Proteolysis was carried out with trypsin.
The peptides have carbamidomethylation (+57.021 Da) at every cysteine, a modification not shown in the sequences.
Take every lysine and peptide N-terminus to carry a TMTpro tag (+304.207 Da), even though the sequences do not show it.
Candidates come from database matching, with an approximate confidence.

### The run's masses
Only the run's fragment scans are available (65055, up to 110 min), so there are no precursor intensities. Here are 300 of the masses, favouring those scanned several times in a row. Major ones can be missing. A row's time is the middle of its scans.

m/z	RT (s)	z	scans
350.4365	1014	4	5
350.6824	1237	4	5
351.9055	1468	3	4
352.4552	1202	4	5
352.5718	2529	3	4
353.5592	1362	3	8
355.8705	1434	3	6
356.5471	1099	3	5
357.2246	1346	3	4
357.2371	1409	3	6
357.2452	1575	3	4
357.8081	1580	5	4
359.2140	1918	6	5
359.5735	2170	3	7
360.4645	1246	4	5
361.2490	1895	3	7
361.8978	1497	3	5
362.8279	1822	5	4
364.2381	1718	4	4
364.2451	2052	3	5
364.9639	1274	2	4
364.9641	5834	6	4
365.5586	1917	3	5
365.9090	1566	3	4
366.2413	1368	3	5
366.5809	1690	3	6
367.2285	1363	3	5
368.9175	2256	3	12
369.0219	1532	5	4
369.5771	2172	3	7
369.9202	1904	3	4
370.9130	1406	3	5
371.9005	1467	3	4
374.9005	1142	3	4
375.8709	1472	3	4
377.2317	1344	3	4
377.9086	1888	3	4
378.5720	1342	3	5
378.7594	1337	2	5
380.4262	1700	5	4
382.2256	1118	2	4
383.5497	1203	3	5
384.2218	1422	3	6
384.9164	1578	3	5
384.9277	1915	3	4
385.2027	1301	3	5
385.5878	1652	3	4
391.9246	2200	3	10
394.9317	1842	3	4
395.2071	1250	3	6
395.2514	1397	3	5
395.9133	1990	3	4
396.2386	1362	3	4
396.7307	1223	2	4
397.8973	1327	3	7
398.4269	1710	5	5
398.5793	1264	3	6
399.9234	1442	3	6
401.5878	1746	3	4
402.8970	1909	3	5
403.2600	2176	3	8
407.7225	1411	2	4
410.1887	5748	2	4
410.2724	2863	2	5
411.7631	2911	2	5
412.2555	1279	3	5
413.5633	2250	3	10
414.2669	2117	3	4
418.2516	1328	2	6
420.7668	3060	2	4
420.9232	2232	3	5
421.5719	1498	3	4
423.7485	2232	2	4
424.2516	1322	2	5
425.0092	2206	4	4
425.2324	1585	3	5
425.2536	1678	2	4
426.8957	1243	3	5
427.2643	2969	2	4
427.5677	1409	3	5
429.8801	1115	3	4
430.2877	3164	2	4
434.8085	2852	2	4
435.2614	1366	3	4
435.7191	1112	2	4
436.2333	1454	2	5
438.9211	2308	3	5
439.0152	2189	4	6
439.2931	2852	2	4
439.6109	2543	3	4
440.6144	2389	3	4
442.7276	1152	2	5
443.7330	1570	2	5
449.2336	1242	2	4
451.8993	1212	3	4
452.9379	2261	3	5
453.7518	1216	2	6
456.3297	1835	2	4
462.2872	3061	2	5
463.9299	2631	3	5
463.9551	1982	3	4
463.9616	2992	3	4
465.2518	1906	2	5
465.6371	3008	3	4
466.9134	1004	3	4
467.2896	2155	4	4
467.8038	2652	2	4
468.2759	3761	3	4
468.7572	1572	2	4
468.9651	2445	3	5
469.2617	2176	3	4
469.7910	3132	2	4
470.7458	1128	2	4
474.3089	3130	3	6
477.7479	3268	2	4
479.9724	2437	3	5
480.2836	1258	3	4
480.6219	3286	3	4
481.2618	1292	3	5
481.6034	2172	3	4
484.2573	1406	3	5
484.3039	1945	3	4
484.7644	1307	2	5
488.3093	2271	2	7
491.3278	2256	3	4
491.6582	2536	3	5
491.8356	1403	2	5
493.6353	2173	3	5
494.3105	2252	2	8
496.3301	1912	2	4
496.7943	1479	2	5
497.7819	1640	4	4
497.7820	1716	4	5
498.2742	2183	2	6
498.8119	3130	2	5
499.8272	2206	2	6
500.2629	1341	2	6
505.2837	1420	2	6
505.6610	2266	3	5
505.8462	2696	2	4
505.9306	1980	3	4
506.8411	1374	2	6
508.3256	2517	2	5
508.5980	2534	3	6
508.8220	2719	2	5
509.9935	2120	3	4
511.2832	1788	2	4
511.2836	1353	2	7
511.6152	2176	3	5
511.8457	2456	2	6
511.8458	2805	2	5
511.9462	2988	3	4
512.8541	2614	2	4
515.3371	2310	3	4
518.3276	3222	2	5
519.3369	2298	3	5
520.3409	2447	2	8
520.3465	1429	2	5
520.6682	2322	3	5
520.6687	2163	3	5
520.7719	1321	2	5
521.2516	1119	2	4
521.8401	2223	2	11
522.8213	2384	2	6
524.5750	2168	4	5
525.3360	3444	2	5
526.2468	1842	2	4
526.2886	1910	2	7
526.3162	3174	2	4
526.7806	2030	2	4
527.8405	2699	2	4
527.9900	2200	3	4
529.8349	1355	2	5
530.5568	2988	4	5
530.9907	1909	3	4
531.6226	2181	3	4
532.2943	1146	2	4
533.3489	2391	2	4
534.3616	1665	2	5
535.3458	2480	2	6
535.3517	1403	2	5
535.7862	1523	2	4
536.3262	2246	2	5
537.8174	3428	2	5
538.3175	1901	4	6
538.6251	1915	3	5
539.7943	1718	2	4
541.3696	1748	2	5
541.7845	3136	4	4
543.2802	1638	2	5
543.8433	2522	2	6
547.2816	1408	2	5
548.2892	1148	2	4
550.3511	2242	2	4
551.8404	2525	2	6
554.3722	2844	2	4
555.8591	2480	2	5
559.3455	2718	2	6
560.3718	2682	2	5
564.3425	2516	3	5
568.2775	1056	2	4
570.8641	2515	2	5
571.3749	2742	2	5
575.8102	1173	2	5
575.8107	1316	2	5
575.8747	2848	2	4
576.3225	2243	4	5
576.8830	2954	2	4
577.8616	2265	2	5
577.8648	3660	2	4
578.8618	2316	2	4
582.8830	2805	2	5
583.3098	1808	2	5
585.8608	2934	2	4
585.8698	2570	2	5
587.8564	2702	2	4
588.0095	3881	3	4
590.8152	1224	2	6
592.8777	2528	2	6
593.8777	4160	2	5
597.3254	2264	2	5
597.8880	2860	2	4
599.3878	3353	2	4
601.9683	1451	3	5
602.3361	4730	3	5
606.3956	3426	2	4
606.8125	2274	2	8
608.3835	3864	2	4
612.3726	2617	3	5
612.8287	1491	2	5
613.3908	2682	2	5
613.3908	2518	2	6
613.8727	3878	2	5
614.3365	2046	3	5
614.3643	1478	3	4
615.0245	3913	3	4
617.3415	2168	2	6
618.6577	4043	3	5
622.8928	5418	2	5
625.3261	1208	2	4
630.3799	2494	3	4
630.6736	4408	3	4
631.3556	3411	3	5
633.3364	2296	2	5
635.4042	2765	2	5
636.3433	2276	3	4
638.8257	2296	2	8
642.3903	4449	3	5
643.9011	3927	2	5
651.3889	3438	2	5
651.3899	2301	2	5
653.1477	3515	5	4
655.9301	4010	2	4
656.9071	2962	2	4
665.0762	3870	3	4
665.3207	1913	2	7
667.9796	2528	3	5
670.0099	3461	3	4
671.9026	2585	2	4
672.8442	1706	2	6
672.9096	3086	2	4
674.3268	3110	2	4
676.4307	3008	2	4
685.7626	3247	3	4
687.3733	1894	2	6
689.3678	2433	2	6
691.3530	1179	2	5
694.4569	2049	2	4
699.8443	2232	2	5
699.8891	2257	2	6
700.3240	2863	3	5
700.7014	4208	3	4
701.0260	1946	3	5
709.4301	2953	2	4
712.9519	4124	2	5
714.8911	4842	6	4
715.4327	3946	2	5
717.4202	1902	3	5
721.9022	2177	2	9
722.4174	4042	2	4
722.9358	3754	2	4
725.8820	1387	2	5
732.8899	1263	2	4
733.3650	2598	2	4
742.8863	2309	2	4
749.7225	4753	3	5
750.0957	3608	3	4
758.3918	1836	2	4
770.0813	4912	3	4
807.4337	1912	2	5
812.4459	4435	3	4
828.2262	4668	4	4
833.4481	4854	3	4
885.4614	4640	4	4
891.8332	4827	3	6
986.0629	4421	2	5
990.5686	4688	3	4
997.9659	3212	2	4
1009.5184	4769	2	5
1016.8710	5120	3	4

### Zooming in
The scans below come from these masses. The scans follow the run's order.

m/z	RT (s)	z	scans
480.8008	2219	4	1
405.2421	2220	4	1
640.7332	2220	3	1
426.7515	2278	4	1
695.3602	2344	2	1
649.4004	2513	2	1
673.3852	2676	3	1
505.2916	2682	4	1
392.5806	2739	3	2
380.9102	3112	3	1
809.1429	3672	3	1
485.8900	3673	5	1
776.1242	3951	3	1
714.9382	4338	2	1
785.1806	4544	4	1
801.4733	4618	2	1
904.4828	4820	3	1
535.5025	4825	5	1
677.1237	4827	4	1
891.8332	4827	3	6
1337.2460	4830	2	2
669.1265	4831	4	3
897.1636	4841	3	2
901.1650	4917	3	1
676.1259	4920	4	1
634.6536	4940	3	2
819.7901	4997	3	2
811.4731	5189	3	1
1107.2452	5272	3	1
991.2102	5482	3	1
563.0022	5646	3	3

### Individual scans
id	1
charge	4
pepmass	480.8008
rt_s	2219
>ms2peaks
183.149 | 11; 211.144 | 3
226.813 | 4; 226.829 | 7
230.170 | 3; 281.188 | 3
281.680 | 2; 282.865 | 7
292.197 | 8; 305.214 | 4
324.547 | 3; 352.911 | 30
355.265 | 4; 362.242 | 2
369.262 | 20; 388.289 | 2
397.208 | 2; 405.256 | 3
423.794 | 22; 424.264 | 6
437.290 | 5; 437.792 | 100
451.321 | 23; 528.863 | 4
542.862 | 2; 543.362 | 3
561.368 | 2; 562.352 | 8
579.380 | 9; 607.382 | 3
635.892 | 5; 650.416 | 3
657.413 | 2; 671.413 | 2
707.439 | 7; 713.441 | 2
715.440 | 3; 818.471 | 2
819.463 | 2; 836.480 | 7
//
Peptide call: KHPIEGAQK - 0.99
Interpreted peaks: 437.792 b2++ | 451.321 y1 | 369.262 b1++ | 183.149 PI-CO internal | 579.380 y2 | 292.197 b2+++ | 562.352 y2-NH3 | 707.439 y4 | 836.480 y5 | 424.264 b6+++ | 635.892 b6++ | 305.214 tag ion | 405.256 b5+++ | 607.382 b5++ | 650.416 y3 | 211.144 PI internal | 324.547 b3+++ | 281.680 y2-NH3++ | 362.242 b4+++ | 818.471 y5-H2O | 542.862 b4++ | 671.413 b7++ | 397.208 PIEG internal | 561.368 y2-H2O

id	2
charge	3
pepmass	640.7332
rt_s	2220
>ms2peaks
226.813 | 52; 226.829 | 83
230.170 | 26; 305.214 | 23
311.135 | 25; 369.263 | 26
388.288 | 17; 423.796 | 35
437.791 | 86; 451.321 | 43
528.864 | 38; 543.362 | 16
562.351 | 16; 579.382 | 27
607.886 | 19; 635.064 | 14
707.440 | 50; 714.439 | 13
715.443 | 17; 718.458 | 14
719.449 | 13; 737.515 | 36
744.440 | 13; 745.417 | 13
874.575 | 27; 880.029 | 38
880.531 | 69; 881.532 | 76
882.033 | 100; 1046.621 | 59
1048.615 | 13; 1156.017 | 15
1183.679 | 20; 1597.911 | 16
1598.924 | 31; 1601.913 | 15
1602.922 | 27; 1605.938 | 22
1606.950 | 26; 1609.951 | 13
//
Same neutral mass as scan 1, in a different charge state and at about the same time. Shared peaks include scan 1's b1++, b2++, y1, y2 and y4.
Peptide call: KHPIEGAQK - 0.99
Interpreted peaks: 437.791 b2++ | 1046.621 y7 | 707.440 y4 | 451.321 y1 | 737.515 b1 | 874.575 b2 | 579.382 y2 | 369.263 b1++ | 305.214 tag ion | 1183.679 y8 | 562.351 y2-NH3 | 635.064 p-NH3+++

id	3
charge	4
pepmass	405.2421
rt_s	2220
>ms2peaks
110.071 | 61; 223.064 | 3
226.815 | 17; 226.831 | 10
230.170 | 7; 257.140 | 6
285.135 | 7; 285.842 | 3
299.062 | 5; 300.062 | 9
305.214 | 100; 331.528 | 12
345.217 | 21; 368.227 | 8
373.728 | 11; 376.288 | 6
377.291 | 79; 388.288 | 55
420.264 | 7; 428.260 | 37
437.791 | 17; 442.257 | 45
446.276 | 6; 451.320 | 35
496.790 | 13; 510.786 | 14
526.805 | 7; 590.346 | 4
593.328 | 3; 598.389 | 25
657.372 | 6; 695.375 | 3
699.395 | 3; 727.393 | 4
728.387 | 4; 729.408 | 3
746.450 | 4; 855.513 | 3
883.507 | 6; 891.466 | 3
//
Peptide call: RIDGHHFK - 0.99
Interpreted peaks: 305.214 tag ion | 110.071 H immonium | 442.257 b5++ | 451.320 y1 | 598.389 y2 | 345.217 b3++ | 510.786 b6++ | 373.728 b4++ | 368.227 y3++ | 883.507 b5 | 746.450 b4 | 855.513 a5

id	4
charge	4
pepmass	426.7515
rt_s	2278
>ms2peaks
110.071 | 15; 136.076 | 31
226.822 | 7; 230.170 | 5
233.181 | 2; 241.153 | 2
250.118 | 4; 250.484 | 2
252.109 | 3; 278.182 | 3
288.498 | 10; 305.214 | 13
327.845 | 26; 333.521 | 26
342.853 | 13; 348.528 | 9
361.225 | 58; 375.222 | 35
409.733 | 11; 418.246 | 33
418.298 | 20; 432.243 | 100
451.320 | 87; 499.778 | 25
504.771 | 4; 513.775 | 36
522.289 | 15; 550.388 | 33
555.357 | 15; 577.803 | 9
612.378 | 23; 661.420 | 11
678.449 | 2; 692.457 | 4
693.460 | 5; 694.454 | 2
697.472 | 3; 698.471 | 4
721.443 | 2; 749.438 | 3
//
Peptide call: LHGHNYQVK - 0.99
Interpreted peaks: 432.243 b5++ | 451.320 y1 | 513.775 b6++ | 375.222 b4++ | 550.388 y2 | 136.076 Y immonium | 612.378 b3 | 418.298 b1 | 555.357 b2 | 110.071 H immonium | 305.214 tag ion | 342.853 b6+++ | 661.420 y3-NH3 | 288.498 b5+++ | 577.803 b7++ | 504.771 b6-H2O++ | 749.438 b4 | 252.109 HN internal | 278.182 b2++ | 678.449 y3 | 250.484 b4+++ | 721.443 a4

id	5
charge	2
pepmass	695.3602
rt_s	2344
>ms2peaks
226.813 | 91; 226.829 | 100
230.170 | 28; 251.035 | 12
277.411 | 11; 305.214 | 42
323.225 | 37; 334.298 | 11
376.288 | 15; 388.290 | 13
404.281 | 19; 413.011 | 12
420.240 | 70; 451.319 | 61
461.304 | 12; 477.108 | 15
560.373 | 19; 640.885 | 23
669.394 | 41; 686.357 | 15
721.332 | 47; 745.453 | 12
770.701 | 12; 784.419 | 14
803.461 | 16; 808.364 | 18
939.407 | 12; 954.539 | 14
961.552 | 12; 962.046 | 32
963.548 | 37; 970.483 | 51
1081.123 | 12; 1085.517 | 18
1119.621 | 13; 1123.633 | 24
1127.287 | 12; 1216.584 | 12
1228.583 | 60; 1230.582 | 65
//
Peptide call: N(deam)GEDSMK - 0.99
Interpreted peaks: 420.240 b1 | 451.319 y1 | 970.483 y6 | 721.332 b4 | 305.214 tag ion | 669.394 y3 | 808.364 b5 | 686.357 p-H2O++ | 784.419 y4 | 939.407 b6

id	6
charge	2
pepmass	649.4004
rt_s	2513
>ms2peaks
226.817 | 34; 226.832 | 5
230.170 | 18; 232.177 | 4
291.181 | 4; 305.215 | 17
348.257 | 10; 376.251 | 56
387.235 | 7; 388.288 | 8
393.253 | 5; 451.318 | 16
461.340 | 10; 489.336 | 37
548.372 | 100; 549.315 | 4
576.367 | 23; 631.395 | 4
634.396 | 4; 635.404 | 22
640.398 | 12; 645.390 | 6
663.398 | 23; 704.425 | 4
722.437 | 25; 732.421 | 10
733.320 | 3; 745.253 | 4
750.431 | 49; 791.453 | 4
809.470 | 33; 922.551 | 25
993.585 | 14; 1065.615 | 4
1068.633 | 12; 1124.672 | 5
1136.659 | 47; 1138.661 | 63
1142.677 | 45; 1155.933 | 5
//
Peptide call: AISSSPK - 0.99
Interpreted peaks: 548.372 y2 | 376.251 b1 | 750.431 b5 | 489.336 b2 | 809.470 y5 | 722.437 y4 | 922.551 y6 | 576.367 b3 | 663.398 b4 | 635.404 y3 | 305.215 tag ion | 451.318 y1 | 640.398 p-H2O++ | 732.421 b5-H2O | 348.257 a1 | 461.340 a2 | 645.390 b4-H2O | 791.453 y5-H2O | 704.425 y4-H2O

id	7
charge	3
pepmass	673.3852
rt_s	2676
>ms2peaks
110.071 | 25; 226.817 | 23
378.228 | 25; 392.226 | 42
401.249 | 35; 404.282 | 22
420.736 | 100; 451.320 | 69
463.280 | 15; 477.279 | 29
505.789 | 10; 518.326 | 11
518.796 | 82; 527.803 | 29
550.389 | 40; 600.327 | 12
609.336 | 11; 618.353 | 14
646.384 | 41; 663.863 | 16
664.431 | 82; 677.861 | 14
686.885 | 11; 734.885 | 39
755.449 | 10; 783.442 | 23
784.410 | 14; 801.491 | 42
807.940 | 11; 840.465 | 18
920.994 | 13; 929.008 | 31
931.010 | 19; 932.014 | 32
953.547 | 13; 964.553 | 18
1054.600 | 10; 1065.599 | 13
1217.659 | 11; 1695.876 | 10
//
Peptide call: VNAGHGLTYHNVK - 0.99
Interpreted peaks: 420.736 b6++ | 664.431 y3 | 518.796 b8-H2O++ | 451.320 y1 | 392.226 b5++ | 801.491 y4 | 646.384 b4 | 550.389 y2 | 734.885 b11++ | 401.249 y4++ | 477.279 b7++ | 527.803 b8++ | 110.071 H immonium | 783.442 b5 | 404.282 b1 | 840.465 b6 | 964.553 y5 | 677.861 b10++ | 618.353 y8++ | 953.547 b7 | 1065.599 y6 | 600.327 b9-H2O++ | 609.336 b9++ | 518.326 b2 | 807.940 y12++ | 1217.659 b9 | 686.885 y9++ | 755.449 a5 | 1054.600 b8

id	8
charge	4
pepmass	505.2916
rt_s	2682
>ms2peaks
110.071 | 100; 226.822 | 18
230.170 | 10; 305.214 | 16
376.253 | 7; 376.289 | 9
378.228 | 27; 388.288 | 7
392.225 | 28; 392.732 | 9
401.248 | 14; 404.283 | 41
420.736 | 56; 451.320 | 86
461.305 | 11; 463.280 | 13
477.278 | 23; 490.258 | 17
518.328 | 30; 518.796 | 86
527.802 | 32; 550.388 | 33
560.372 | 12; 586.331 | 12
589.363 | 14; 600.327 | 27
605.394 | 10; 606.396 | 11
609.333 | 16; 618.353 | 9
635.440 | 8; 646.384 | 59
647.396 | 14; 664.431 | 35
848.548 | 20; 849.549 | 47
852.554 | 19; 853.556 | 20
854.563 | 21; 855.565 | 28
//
Same neutral mass as scan 7, in a different charge state and at about the same time. The peaks in common include scan 7's b7++, b8++, b9++, y1, y2, y3, y4++ and y8++.
Peptide call: VNAGHGLTYHNVK - 0.99
Interpreted peaks: 110.071 H immonium | 451.320 y1 | 518.796 b8-H2O++ | 646.384 b4 | 420.736 b6++ | 404.283 b1 | 664.431 y3 | 550.388 y2 | 527.802 b8++ | 518.328 b2 | 392.225 b5++ | 600.327 b9-H2O++ | 477.278 b7++ | 490.258 b11+++ | 305.214 tag ion | 609.333 b9++ | 589.363 b3 | 401.248 y4++ | 376.289 a1 | 618.353 y8++ | 392.732 y4-NH3++

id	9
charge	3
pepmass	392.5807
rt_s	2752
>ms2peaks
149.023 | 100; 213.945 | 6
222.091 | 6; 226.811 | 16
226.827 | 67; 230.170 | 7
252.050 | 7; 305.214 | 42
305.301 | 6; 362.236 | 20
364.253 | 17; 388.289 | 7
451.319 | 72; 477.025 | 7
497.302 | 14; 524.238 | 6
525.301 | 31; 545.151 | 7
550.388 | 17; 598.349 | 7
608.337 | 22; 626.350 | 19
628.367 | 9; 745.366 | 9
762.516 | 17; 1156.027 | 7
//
Peptide call: no reliable match

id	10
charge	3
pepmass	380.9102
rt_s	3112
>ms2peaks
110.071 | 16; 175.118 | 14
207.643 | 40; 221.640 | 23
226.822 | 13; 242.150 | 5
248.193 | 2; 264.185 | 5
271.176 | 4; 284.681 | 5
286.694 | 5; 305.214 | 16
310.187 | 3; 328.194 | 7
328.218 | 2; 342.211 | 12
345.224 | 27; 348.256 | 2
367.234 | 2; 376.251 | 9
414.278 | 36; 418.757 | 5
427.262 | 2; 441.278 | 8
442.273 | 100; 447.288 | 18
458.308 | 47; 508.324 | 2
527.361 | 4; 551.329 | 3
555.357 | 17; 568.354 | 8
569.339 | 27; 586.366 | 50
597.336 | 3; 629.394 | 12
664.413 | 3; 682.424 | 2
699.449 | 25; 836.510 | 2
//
Peptide call: HIQLGLR - 0.65 / HLQIGIR - 0.35
Leucine and isoleucine cannot be told apart here.
Interpreted peaks for the leading candidate: 442.273 b1 | 586.366 y5 | 458.308 y4 | 414.278 a1 | 569.339 y5-NH3 | 345.224 y3 | 699.449 y6 | 221.640 b1++ | 555.357 b2 | 110.071 H immonium | 305.214 tag ion | 175.118 y1 | 342.211 b3++ | 441.278 y4-NH3 | 328.194 y3-NH3 | 242.150 IQ internal | 271.176 y2-NH3 | 527.361 a2 | 427.262 b5++ | 682.424 y6-NH3

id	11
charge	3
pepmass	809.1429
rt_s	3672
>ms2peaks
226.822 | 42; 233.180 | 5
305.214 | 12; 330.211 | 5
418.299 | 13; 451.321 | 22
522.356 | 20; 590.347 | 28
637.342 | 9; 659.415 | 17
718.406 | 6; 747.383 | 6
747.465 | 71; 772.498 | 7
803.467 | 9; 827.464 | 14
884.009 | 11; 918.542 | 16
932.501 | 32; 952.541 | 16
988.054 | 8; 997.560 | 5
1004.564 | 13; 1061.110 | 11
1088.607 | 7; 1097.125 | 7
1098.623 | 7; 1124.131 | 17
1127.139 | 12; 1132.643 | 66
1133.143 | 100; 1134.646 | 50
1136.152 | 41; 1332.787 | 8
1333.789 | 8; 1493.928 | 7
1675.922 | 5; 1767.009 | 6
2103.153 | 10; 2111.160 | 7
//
Peptide call: LGDQVDGQRPLAVIHAK - 0.99
Interpreted peaks: 747.465 y11++ | 932.501 b6 | 590.347 b3 | 451.321 y1 | 522.356 y2 | 659.415 y3 | 918.542 y14++ | 952.541 b15++ | 827.464 b13++ | 418.299 b1 | 1004.564 y16++ | 305.214 tag ion | 884.009 b14++ | 803.467 p-NH3+++ | 637.342 b9++ | 988.054 b16++ | 772.498 y4 | 1493.928 y11 | 1767.009 b14 | 718.406 b4 | 330.211 y3++

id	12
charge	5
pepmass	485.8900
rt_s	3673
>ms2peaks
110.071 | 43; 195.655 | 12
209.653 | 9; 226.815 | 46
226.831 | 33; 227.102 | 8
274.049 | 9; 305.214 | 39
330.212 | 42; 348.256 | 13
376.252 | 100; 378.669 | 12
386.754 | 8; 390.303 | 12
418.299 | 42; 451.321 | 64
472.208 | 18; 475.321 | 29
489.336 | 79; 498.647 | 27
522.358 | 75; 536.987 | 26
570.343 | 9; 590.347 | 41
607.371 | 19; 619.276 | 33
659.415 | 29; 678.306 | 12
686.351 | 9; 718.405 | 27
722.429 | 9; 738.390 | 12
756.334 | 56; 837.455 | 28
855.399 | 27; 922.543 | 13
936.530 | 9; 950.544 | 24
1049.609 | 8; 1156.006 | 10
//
The same neutral mass as scan 11, in a different charge state and at about the same time. Shared peaks include scan 11's b1, b3, b4, y1, y2, y3 and y3++.
Peptide call: LGDQVDGQRPLAVIHAK - 0.99
Interpreted peaks: 522.358 y2 | 451.321 y1 | 110.071 H immonium | 418.299 b1 | 330.212 y3++ | 590.347 b3 | 305.214 tag ion | 659.415 y3 | 475.321 b2 | 718.405 b4 | 498.647 y11+++ | 536.987 y12+++ | 390.303 a1 | 386.754 y4++

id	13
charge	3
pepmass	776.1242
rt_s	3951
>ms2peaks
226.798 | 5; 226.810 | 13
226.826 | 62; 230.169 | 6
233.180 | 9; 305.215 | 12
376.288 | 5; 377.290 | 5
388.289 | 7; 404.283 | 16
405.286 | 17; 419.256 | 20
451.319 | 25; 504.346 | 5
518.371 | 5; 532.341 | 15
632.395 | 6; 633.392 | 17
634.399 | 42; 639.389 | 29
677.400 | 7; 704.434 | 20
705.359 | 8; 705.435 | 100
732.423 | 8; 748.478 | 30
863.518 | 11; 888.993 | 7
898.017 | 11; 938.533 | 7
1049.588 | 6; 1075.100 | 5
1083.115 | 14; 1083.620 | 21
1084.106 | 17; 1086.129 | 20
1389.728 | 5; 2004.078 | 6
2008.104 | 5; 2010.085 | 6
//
Peptide call: NLPTKDWSPEVK - 0.99
Interpreted peaks: 639.389 b6++ | 451.319 y1 | 419.256 b1 | 532.341 b2 | 305.215 tag ion | 898.017 y10++ | 863.518 y5 | 732.423 b7++ | 888.993 b10++ | 938.533 b11++ | 1049.588 y6 | 504.346 a2

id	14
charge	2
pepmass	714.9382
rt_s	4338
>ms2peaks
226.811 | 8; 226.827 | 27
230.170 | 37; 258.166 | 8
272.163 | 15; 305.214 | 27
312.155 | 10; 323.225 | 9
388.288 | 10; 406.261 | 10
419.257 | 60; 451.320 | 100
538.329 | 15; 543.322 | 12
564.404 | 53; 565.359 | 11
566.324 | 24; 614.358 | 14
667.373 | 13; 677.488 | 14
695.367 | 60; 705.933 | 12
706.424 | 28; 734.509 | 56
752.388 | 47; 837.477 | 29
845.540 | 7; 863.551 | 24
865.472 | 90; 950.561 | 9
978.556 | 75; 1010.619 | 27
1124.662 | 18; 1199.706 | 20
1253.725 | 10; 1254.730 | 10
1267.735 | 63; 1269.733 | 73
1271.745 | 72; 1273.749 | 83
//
Peptide call: NFEGLIK - 0.99
Interpreted peaks: 451.320 y1 | 865.472 b5 | 978.556 b6 | 419.257 b1 | 695.367 b3 | 734.509 y4 | 564.404 y2 | 752.388 b4 | 837.477 a5 | 706.424 p-NH3++ | 1010.619 y6 | 305.214 tag ion | 863.551 y5 | 566.324 b2 | 538.329 a2 | 677.488 y3 | 667.373 a3 | 705.933 p-H2O++ | 950.561 a6 | 845.540 y5-H2O

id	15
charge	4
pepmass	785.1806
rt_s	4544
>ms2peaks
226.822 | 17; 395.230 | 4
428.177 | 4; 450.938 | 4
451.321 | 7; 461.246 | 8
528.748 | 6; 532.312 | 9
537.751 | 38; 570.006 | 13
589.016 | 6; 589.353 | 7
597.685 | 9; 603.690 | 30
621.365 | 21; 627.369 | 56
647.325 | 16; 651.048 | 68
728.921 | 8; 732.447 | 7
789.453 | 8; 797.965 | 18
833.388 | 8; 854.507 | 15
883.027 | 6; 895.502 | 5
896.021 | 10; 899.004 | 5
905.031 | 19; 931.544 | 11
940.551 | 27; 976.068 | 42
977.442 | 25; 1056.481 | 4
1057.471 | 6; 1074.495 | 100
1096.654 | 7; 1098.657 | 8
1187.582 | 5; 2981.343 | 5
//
Peptide call: RVNDKELMITAALPGSGEWGTQR - 0.99
Interpreted peaks: 1074.495 y10 | 651.048 b12+++ | 627.369 b11+++ | 976.068 b12++ | 537.751 y10++ | 603.690 b10+++ | 940.551 b11++ | 977.442 y9 | 905.031 b10++ | 797.965 b8++ | 647.325 y5 | 854.507 b9++ | 570.006 b9+++ | 931.544 b11-H2O++ | 896.021 b10-H2O++ | 532.312 b8+++ | 789.453 b4 | 461.246 y4 | 833.388 y7 | 732.447 b7++ | 528.748 y10-H2O++ | 1057.471 y10-NH3 | 1187.582 y11 | 450.938 b6+++ | 428.177 PGSGE internal | 395.230 b4++ | 1056.481 y10-H2O

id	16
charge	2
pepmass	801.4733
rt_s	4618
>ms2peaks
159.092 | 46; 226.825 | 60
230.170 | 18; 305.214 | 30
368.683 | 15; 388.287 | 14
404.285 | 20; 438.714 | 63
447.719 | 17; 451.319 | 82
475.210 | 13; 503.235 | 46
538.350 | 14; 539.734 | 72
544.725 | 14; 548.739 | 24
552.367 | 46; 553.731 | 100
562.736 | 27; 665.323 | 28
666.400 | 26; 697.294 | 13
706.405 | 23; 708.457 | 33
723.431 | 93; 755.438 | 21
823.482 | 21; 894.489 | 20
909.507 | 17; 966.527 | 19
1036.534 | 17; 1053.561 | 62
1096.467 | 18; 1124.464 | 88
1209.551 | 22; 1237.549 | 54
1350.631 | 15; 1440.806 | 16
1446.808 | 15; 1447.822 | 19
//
Peptide call: VFDLN(deam)GISK - 0.75
Interpreted peaks: 451.319 y1 | 708.457 y4 | 305.214 tag ion | 823.482 y5 | 894.489 b5 | 404.285 b1 | 538.350 y2

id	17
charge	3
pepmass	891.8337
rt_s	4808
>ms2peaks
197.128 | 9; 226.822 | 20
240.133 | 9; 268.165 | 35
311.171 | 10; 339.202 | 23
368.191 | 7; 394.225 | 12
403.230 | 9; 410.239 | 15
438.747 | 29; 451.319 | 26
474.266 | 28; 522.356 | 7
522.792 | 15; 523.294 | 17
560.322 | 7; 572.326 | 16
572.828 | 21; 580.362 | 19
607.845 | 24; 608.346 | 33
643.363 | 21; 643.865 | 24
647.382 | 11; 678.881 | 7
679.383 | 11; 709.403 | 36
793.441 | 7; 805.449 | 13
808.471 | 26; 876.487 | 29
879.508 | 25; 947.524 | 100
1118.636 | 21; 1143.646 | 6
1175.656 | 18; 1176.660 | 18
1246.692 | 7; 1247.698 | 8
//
Peptide call: WGVSAAAPVAAAAAGPAAAVEEK - 0.99
Interpreted peaks: 947.524 b7 | 709.403 y3 | 268.165 APV internal | 876.487 b6 | 451.319 y1 | 808.471 y4 | 879.508 y5 | 339.202 AAPV internal | 1118.636 y8 | 580.362 y2 | 1176.660 y9 13C | 1175.656 y9 | 410.239 PVAAA internal | 805.449 b5 | 647.382 b3 | 311.171 AAAP internal | 197.128 PV internal | 240.133 AAP internal | 1247.698 y10 13C | 1246.692 y10 | 1143.646 b9

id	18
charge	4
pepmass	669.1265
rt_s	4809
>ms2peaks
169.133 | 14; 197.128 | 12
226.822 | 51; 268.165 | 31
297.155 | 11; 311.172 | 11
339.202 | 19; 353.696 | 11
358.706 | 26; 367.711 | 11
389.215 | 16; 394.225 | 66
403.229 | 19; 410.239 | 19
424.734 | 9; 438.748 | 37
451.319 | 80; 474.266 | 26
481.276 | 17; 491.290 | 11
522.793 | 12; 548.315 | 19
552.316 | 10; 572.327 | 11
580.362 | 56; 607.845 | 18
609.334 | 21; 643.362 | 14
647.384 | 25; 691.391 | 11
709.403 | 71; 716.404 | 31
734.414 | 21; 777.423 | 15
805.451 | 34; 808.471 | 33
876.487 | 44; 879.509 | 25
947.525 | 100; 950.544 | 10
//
Same neutral mass as scan 17, in a different charge state and at about the same time. Recurring here: scan 17's b5, b6, b7, y1, y2, y3, y4 and y5.
Peptide call: WGVSAAAPVAAAAAGPAAAVEEK - 0.99
Interpreted peaks: 947.525 b7 | 451.319 y1 | 709.403 y3 | 580.362 y2 | 876.487 b6 | 805.451 b5 | 808.471 y4 | 716.404 b4-H2O | 268.165 APV internal | 879.509 y5 | 647.384 b3 | 734.414 b4 | 410.239 PVAAA internal | 548.315 b2 | 339.202 AAPV internal | 481.276 PVAAAA internal | 169.133 PV-CO internal | 197.128 PV internal | 691.391 y3-H2O | 491.290 b1 | 297.155 AAGP internal | 311.172 AAAP internal | 950.544 y6

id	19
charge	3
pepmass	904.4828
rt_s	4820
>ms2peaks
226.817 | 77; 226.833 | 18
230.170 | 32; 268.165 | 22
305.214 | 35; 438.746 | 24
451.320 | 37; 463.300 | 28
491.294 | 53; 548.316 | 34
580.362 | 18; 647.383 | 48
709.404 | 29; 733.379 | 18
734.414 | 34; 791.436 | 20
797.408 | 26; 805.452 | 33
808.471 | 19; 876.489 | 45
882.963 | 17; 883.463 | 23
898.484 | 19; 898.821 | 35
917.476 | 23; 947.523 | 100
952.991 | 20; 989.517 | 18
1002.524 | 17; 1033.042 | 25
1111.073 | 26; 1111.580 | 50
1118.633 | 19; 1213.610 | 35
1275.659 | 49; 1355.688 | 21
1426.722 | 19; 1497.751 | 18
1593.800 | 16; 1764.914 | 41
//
Peptide call: no confident match

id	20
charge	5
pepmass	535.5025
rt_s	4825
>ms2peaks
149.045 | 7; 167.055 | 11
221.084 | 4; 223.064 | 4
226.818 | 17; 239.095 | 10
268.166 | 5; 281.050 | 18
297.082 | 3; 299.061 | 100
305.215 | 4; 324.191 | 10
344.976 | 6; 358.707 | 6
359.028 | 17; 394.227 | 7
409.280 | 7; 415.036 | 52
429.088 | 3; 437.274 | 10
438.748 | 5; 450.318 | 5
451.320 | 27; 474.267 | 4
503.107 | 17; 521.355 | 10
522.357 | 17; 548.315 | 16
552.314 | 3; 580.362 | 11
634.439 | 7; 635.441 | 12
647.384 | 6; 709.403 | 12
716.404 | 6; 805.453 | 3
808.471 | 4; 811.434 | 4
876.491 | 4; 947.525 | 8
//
The same neutral mass as scan 18, at another charge and at about the same time. Recurring here: that scan's b3, b5, b6, b7, y1, y2, y3 and y4.
Peptide call: WGVSAAAPVAAAAAGPAAAVEEK - 0.90
Interpreted peaks: 451.320 y1 | 548.315 b2 | 709.403 y3 | 580.362 y2 | 947.525 b7 | 647.384 b3 | 716.404 b4-H2O | 268.166 APV internal | 808.471 y4 | 876.491 b6 | 305.215 tag ion | 805.453 b5

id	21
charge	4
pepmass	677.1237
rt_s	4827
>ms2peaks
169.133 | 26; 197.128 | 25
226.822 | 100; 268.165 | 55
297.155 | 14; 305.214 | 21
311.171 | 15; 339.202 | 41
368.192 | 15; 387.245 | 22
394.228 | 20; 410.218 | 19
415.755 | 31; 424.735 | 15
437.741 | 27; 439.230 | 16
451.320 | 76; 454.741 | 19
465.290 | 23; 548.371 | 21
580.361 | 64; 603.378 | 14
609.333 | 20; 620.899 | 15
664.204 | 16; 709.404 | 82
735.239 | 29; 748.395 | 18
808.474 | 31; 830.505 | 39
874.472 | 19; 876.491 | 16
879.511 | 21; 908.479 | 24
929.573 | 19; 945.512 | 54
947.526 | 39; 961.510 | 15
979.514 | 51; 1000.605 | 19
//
Peptide call: W(diox)GVSAAAPVAAAAAGPAAAVEEK - 0.35
Interpreted peaks: 709.404 y3 | 451.320 y1 | 580.361 y2 | 268.165 APV internal | 979.514 b7 | 339.202 AAPV internal | 808.474 y4 | 908.479 b6 | 305.214 tag ion | 879.511 y5 | 748.395 b4-H2O | 961.510 b7-H2O | 311.171 AAAP internal | 297.155 AAGP internal

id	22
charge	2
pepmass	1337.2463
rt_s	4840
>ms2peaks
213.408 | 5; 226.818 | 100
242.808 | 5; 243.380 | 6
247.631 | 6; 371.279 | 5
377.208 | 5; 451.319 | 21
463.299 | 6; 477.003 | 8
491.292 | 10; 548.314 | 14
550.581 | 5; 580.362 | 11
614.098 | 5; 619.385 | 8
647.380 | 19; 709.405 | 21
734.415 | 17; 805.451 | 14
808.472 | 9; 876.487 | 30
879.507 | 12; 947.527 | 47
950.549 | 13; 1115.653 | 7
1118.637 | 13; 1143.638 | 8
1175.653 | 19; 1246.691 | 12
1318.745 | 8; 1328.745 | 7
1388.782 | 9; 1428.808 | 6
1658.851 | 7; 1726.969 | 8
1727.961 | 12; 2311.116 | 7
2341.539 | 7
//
The same neutral mass as scan 18, at another charge. Shared peaks include scan 18's b6, b7, y1, y2, y3, y4, y5 and y6.
Peptide call: WGVSAAAPVAAAAAGPAAAVEEK - 0.99
Interpreted peaks: 947.527 b7 | 876.487 b6 | 451.319 y1 | 709.405 y3 | 647.380 b3 | 1175.653 y9 | 734.415 b4 | 805.451 b5 | 548.314 b2 | 1118.637 y8 | 950.549 y6 | 879.507 y5 | 1727.961 y16 13C | 1246.691 y10 | 580.362 y2 | 491.292 b1 | 808.472 y4 | 619.385 a3 | 1143.638 b9 | 1726.969 y16 | 1115.653 a9 | 463.299 a1

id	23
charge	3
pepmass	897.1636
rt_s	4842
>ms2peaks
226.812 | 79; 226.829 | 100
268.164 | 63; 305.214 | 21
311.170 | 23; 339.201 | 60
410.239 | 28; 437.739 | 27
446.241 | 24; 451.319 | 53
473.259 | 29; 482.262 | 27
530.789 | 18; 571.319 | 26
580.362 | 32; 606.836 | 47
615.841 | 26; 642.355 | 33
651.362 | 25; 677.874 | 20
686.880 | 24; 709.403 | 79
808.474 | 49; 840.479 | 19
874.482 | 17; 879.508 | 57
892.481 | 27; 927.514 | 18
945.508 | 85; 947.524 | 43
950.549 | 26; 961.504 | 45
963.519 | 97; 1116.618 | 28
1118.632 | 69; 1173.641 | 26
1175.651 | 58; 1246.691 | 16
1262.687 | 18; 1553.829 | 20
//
Against scan 17, the neutral mass is about 15.99 Da heavier. Recurring here: that scan's y1, y2, y3, y4, y5, y8, y9 and y10. Moved by the same mass: that scan's b6 to 892.481, b7 to 963.519.
Peptide call: W(ox)GVSAAAPVAAAAAGPAAAVEEK - 0.70
Interpreted peaks: 963.519 b7 | 945.508 b7-H2O | 709.403 y3 | 1118.632 y8 | 268.164 APV internal | 339.201 AAPV internal | 1175.651 y9 | 879.508 y5 | 451.319 y1 | 808.474 y4 | 580.362 y2 | 410.239 PVAAA internal | 892.481 b6 | 950.549 y6 | 311.170 AAAP internal | 305.214 tag ion | 1553.829 b15-H2O | 1246.691 y10

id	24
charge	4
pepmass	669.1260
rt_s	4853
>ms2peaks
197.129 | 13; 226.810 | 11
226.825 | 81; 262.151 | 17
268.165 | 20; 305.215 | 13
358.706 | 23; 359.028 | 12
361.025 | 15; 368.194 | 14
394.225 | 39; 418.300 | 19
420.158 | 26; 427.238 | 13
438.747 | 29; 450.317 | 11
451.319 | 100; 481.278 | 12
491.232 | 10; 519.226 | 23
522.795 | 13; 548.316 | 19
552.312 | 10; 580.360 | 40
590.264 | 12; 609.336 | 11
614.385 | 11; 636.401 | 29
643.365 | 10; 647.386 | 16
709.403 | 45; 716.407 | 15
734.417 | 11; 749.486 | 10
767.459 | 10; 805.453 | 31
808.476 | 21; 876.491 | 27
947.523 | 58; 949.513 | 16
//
Same neutral mass as scan 20, in a different charge state and at about the same time. Recurring here: that scan's b3, b5, b6, b7, y1, y2, y3 and y4.
Peptide call: WGVSAAAPVAAAAAGPAAAVEEK - 0.90
Interpreted peaks: 451.319 y1 | 947.523 b7 | 709.403 y3 | 580.360 y2 | 805.453 b5 | 876.491 b6 | 808.476 y4 | 268.165 APV internal | 548.316 b2 | 647.386 b3 | 716.407 b4-H2O | 197.129 PV internal | 305.215 tag ion | 481.278 PVAAAA internal | 734.417 b4

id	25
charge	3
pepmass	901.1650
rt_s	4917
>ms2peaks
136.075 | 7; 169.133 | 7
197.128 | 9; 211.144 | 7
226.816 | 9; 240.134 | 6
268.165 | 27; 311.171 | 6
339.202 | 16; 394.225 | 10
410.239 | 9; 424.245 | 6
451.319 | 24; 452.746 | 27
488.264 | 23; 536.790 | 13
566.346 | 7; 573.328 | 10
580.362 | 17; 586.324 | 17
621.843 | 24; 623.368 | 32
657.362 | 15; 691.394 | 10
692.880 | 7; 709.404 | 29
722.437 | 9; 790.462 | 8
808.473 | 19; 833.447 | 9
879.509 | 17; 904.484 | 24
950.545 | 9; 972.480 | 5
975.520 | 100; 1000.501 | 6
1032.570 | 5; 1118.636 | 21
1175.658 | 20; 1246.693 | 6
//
Relative to scan 17, this peptide measures about 27.99 Da heavier. Shared peaks include scan 17's y1, y2, y3, y4, y5, y8, y9 and y10. Moved by the same mass: that scan's b5 to 833.447, b6 to 904.484, b7 to 975.520.
Peptide call: WGVS(fo)AAAPVAAAAAGPAAAVEEK - 0.85
Interpreted peaks: 975.520 b7 | 709.404 y3 | 268.165 APV internal | 451.319 y1 | 904.484 b6 | 1118.636 y8 | 1175.658 y9 | 808.473 y4 | 580.362 y2 | 879.509 y5 | 339.202 AAPV internal | 691.394 y3-H2O | 197.128 PV internal | 950.545 y6 | 833.447 b5 | 410.239 PVAAA internal | 790.462 y4-H2O | 169.133 PV-CO internal | 1246.693 y10 | 311.171 AAAP internal | 240.134 AAP internal

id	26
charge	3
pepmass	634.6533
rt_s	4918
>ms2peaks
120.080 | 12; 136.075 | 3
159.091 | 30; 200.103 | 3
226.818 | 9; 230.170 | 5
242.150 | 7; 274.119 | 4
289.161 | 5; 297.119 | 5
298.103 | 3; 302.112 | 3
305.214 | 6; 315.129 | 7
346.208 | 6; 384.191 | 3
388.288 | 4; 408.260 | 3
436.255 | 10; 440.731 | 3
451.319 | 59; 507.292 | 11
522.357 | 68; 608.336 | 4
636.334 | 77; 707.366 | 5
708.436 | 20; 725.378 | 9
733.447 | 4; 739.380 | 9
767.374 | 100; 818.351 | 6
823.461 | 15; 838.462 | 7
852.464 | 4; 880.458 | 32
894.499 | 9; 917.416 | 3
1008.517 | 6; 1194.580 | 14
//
Peptide call: FAN(deam)SLFVNNWDNR - 0.65
Interpreted peaks: 159.091 W immonium | 120.080 F immonium | 725.378 b4 | 838.462 b5 | 305.214 tag ion | 818.351 y6 | 289.161 y2 | 707.366 b4-H2O | 917.416 y7

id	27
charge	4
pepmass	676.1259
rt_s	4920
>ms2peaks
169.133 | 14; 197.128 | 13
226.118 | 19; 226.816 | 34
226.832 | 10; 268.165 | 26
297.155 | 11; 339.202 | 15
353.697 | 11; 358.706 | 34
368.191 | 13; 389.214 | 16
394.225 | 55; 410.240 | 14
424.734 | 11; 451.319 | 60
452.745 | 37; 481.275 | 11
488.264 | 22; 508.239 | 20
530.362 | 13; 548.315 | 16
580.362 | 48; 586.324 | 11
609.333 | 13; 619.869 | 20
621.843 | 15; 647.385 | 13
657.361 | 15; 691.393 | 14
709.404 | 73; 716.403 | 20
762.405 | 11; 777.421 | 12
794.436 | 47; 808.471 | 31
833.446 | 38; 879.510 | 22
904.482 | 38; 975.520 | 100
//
The same neutral mass as scan 25, at another charge and at about the same time. The peaks in common include scan 25's b5, b6, b7, y1, y2, y3, y4 and y5.
Peptide call: WGVS(fo)AAAPVAAAAAGPAAAVEEK - 0.85
Interpreted peaks: 975.520 b7 | 709.404 y3 | 451.319 y1 | 580.362 y2 | 904.482 b6 | 833.446 b5 | 808.471 y4 | 268.165 APV internal | 879.510 y5 | 226.118 AGP internal | 548.315 b2 | 339.202 AAPV internal | 410.240 PVAAA internal | 169.133 PV-CO internal | 691.393 y3-H2O | 197.128 PV internal | 647.385 b3 | 481.275 PVAAAA internal | 297.155 AAGP internal | 762.405 b4

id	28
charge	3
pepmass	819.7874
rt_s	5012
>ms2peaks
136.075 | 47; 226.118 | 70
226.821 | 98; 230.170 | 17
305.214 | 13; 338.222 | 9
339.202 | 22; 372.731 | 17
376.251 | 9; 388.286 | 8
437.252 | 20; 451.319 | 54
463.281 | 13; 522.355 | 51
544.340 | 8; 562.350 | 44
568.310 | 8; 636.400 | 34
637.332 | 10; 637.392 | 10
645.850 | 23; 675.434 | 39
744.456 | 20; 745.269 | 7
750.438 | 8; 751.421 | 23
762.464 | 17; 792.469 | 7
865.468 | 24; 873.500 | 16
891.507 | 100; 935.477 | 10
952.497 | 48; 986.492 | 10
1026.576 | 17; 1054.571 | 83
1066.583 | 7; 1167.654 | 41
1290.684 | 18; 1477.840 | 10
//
Peptide call: ASVLSEYLPQISNN(deam)NAK - 0.70 / ASVLSEYLPQISNNN(deam)AK - 0.15 / ASVLSEYLPQISN(deam)NNAK - 0.10
Too few site-determining ions to place the modification firmly.
Interpreted peaks for the leading candidate: 891.507 b6 | 1054.571 b7 | 226.118 PQ internal | 451.319 y1 | 522.355 y2 | 952.497 y6 | 136.075 Y immonium | 562.350 b3 | 1167.654 b8 | 675.434 b4 | 636.400 y3 | 865.468 y5 | 645.850 y9++ | 751.421 y4 | 339.202 LPQ internal | 744.456 b5-H2O | 1290.684 y9 | 762.464 b5 | 1026.576 a7 | 873.500 b6-H2O | 463.281 b2 | 305.214 tag ion | 637.332 y9-NH3++ | 935.477 y6-NH3 | 376.251 b1 | 544.340 b3-H2O

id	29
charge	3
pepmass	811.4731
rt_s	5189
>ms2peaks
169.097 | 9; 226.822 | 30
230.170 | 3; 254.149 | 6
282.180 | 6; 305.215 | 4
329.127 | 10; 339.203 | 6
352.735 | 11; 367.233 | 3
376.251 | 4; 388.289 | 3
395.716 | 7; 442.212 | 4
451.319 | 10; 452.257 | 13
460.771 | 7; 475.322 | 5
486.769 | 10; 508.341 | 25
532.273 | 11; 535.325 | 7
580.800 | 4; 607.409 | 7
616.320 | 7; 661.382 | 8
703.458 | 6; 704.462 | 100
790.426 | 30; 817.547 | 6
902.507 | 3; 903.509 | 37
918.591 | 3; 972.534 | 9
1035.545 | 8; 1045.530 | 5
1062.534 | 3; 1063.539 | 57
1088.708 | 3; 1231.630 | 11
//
Peptide call: AVGEELCPALGLTIPVGK - 0.99
Interpreted peaks: 704.462 y4 | 1063.539 b7 | 903.509 b6 | 790.426 b5 | 508.341 y2 | 352.735 y4++ | 1231.630 b9 | 451.319 y1 | 329.127 CPA internal | 169.097 PA internal | 1035.545 a7 | 661.382 b4 | 607.409 y3 | 339.203 PALG internal | 817.547 y5 | 282.180 PAL internal | 254.149 PVG internal | 475.322 b2 | 1045.530 b7-H2O | 305.215 tag ion | 376.251 b1 | 442.212 LCPA internal | 918.591 y6 | 367.233 IPVG internal | 1088.708 y8

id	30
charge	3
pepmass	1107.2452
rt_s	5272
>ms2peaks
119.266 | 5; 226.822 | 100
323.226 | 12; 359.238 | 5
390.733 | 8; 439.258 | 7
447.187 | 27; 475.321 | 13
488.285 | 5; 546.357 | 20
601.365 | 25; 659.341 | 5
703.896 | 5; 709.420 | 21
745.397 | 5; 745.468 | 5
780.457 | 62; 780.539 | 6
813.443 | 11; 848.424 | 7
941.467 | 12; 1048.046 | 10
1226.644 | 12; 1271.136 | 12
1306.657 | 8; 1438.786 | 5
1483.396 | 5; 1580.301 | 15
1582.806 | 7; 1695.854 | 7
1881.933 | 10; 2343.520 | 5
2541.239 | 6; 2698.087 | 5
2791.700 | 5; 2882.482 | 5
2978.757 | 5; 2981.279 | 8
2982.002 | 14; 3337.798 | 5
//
Peptide call: unknown

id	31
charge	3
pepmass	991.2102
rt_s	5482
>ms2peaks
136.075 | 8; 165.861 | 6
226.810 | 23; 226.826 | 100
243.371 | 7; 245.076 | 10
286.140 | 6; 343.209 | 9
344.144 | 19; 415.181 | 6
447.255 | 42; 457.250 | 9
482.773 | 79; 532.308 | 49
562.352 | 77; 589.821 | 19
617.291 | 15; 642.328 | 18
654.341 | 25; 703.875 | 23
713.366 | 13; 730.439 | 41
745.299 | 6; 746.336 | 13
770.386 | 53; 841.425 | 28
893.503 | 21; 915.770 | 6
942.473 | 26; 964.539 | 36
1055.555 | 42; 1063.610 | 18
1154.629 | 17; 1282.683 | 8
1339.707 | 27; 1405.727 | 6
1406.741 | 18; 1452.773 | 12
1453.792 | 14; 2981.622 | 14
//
Peptide call: TGVPAYAVDEVILGQVLTAGAGQNPAR - 0.99
Interpreted peaks: 562.352 b3 | 770.386 y8 | 1055.555 y11 | 730.439 b5 | 964.539 b7 | 841.425 y9 | 1339.707 y14 | 942.473 y10 | 893.503 b6 | 344.144 VDE internal | 1063.610 b8 | 1406.741 b11 | 642.328 y6 | 1154.629 y12 | 617.291 PAYAVD internal | 713.366 y7 | 1452.773 y15 | 245.076 DE internal | 343.209 y3 | 457.250 y4 | 136.075 Y immonium | 1282.683 y13 | 415.181 AVDE internal | 286.140 AVD internal

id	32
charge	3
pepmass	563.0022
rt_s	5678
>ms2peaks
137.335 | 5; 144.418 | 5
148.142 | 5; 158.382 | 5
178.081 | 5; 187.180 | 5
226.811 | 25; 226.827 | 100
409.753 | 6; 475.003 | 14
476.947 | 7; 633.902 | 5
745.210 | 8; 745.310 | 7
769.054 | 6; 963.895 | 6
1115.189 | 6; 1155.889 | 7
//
Peptide call: unassigned

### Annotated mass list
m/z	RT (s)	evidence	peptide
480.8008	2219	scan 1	KHPIEGAQK
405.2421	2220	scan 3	RIDGHHFK
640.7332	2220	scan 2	KHPIEGAQK
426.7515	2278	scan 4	LHGHNYQVK
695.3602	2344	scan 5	N(deam)GEDSMK
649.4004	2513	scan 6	AISSSPK
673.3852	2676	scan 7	VNAGHGLTYHNVK
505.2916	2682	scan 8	VNAGHGLTYHNVK
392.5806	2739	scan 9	unlabelled
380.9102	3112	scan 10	HIQLGLR (I or L uncertain)
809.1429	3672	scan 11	LGDQVDGQRPLAVIHAK
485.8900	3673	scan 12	LGDQVDGQRPLAVIHAK
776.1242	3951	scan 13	NLPTKDWSPEVK
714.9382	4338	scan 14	NFEGLIK
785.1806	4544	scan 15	RVNDKELMITAALPGSGEWGTQR
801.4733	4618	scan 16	VFDLN(deam)GISK (uncertain)
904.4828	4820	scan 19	unlabelled
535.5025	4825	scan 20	WGVSAAAPVAAAAAGPAAAVEEK
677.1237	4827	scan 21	W(diox)GVSAAAPVAAAAAGPAAAVEEK (only a guess)
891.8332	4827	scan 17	WGVSAAAPVAAAAAGPAAAVEEK
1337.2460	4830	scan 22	WGVSAAAPVAAAAAGPAAAVEEK
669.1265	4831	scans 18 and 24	WGVSAAAPVAAAAAGPAAAVEEK
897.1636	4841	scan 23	W(ox)GVSAAAPVAAAAAGPAAAVEEK (uncertain)
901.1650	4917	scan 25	WGVS(fo)AAAPVAAAAAGPAAAVEEK
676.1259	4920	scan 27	WGVS(fo)AAAPVAAAAAGPAAAVEEK
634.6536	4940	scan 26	FAN(deam)SLFVNNWDNR (uncertain)
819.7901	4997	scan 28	ASVLSEYLPQISNN(deam)NAK (site uncertain)
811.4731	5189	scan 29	AVGEELCPALGLTIPVGK
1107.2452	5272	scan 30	unlabelled
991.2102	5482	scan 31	TGVPAYAVDEVILGQVLTAGAGQNPAR
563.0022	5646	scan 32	unlabelled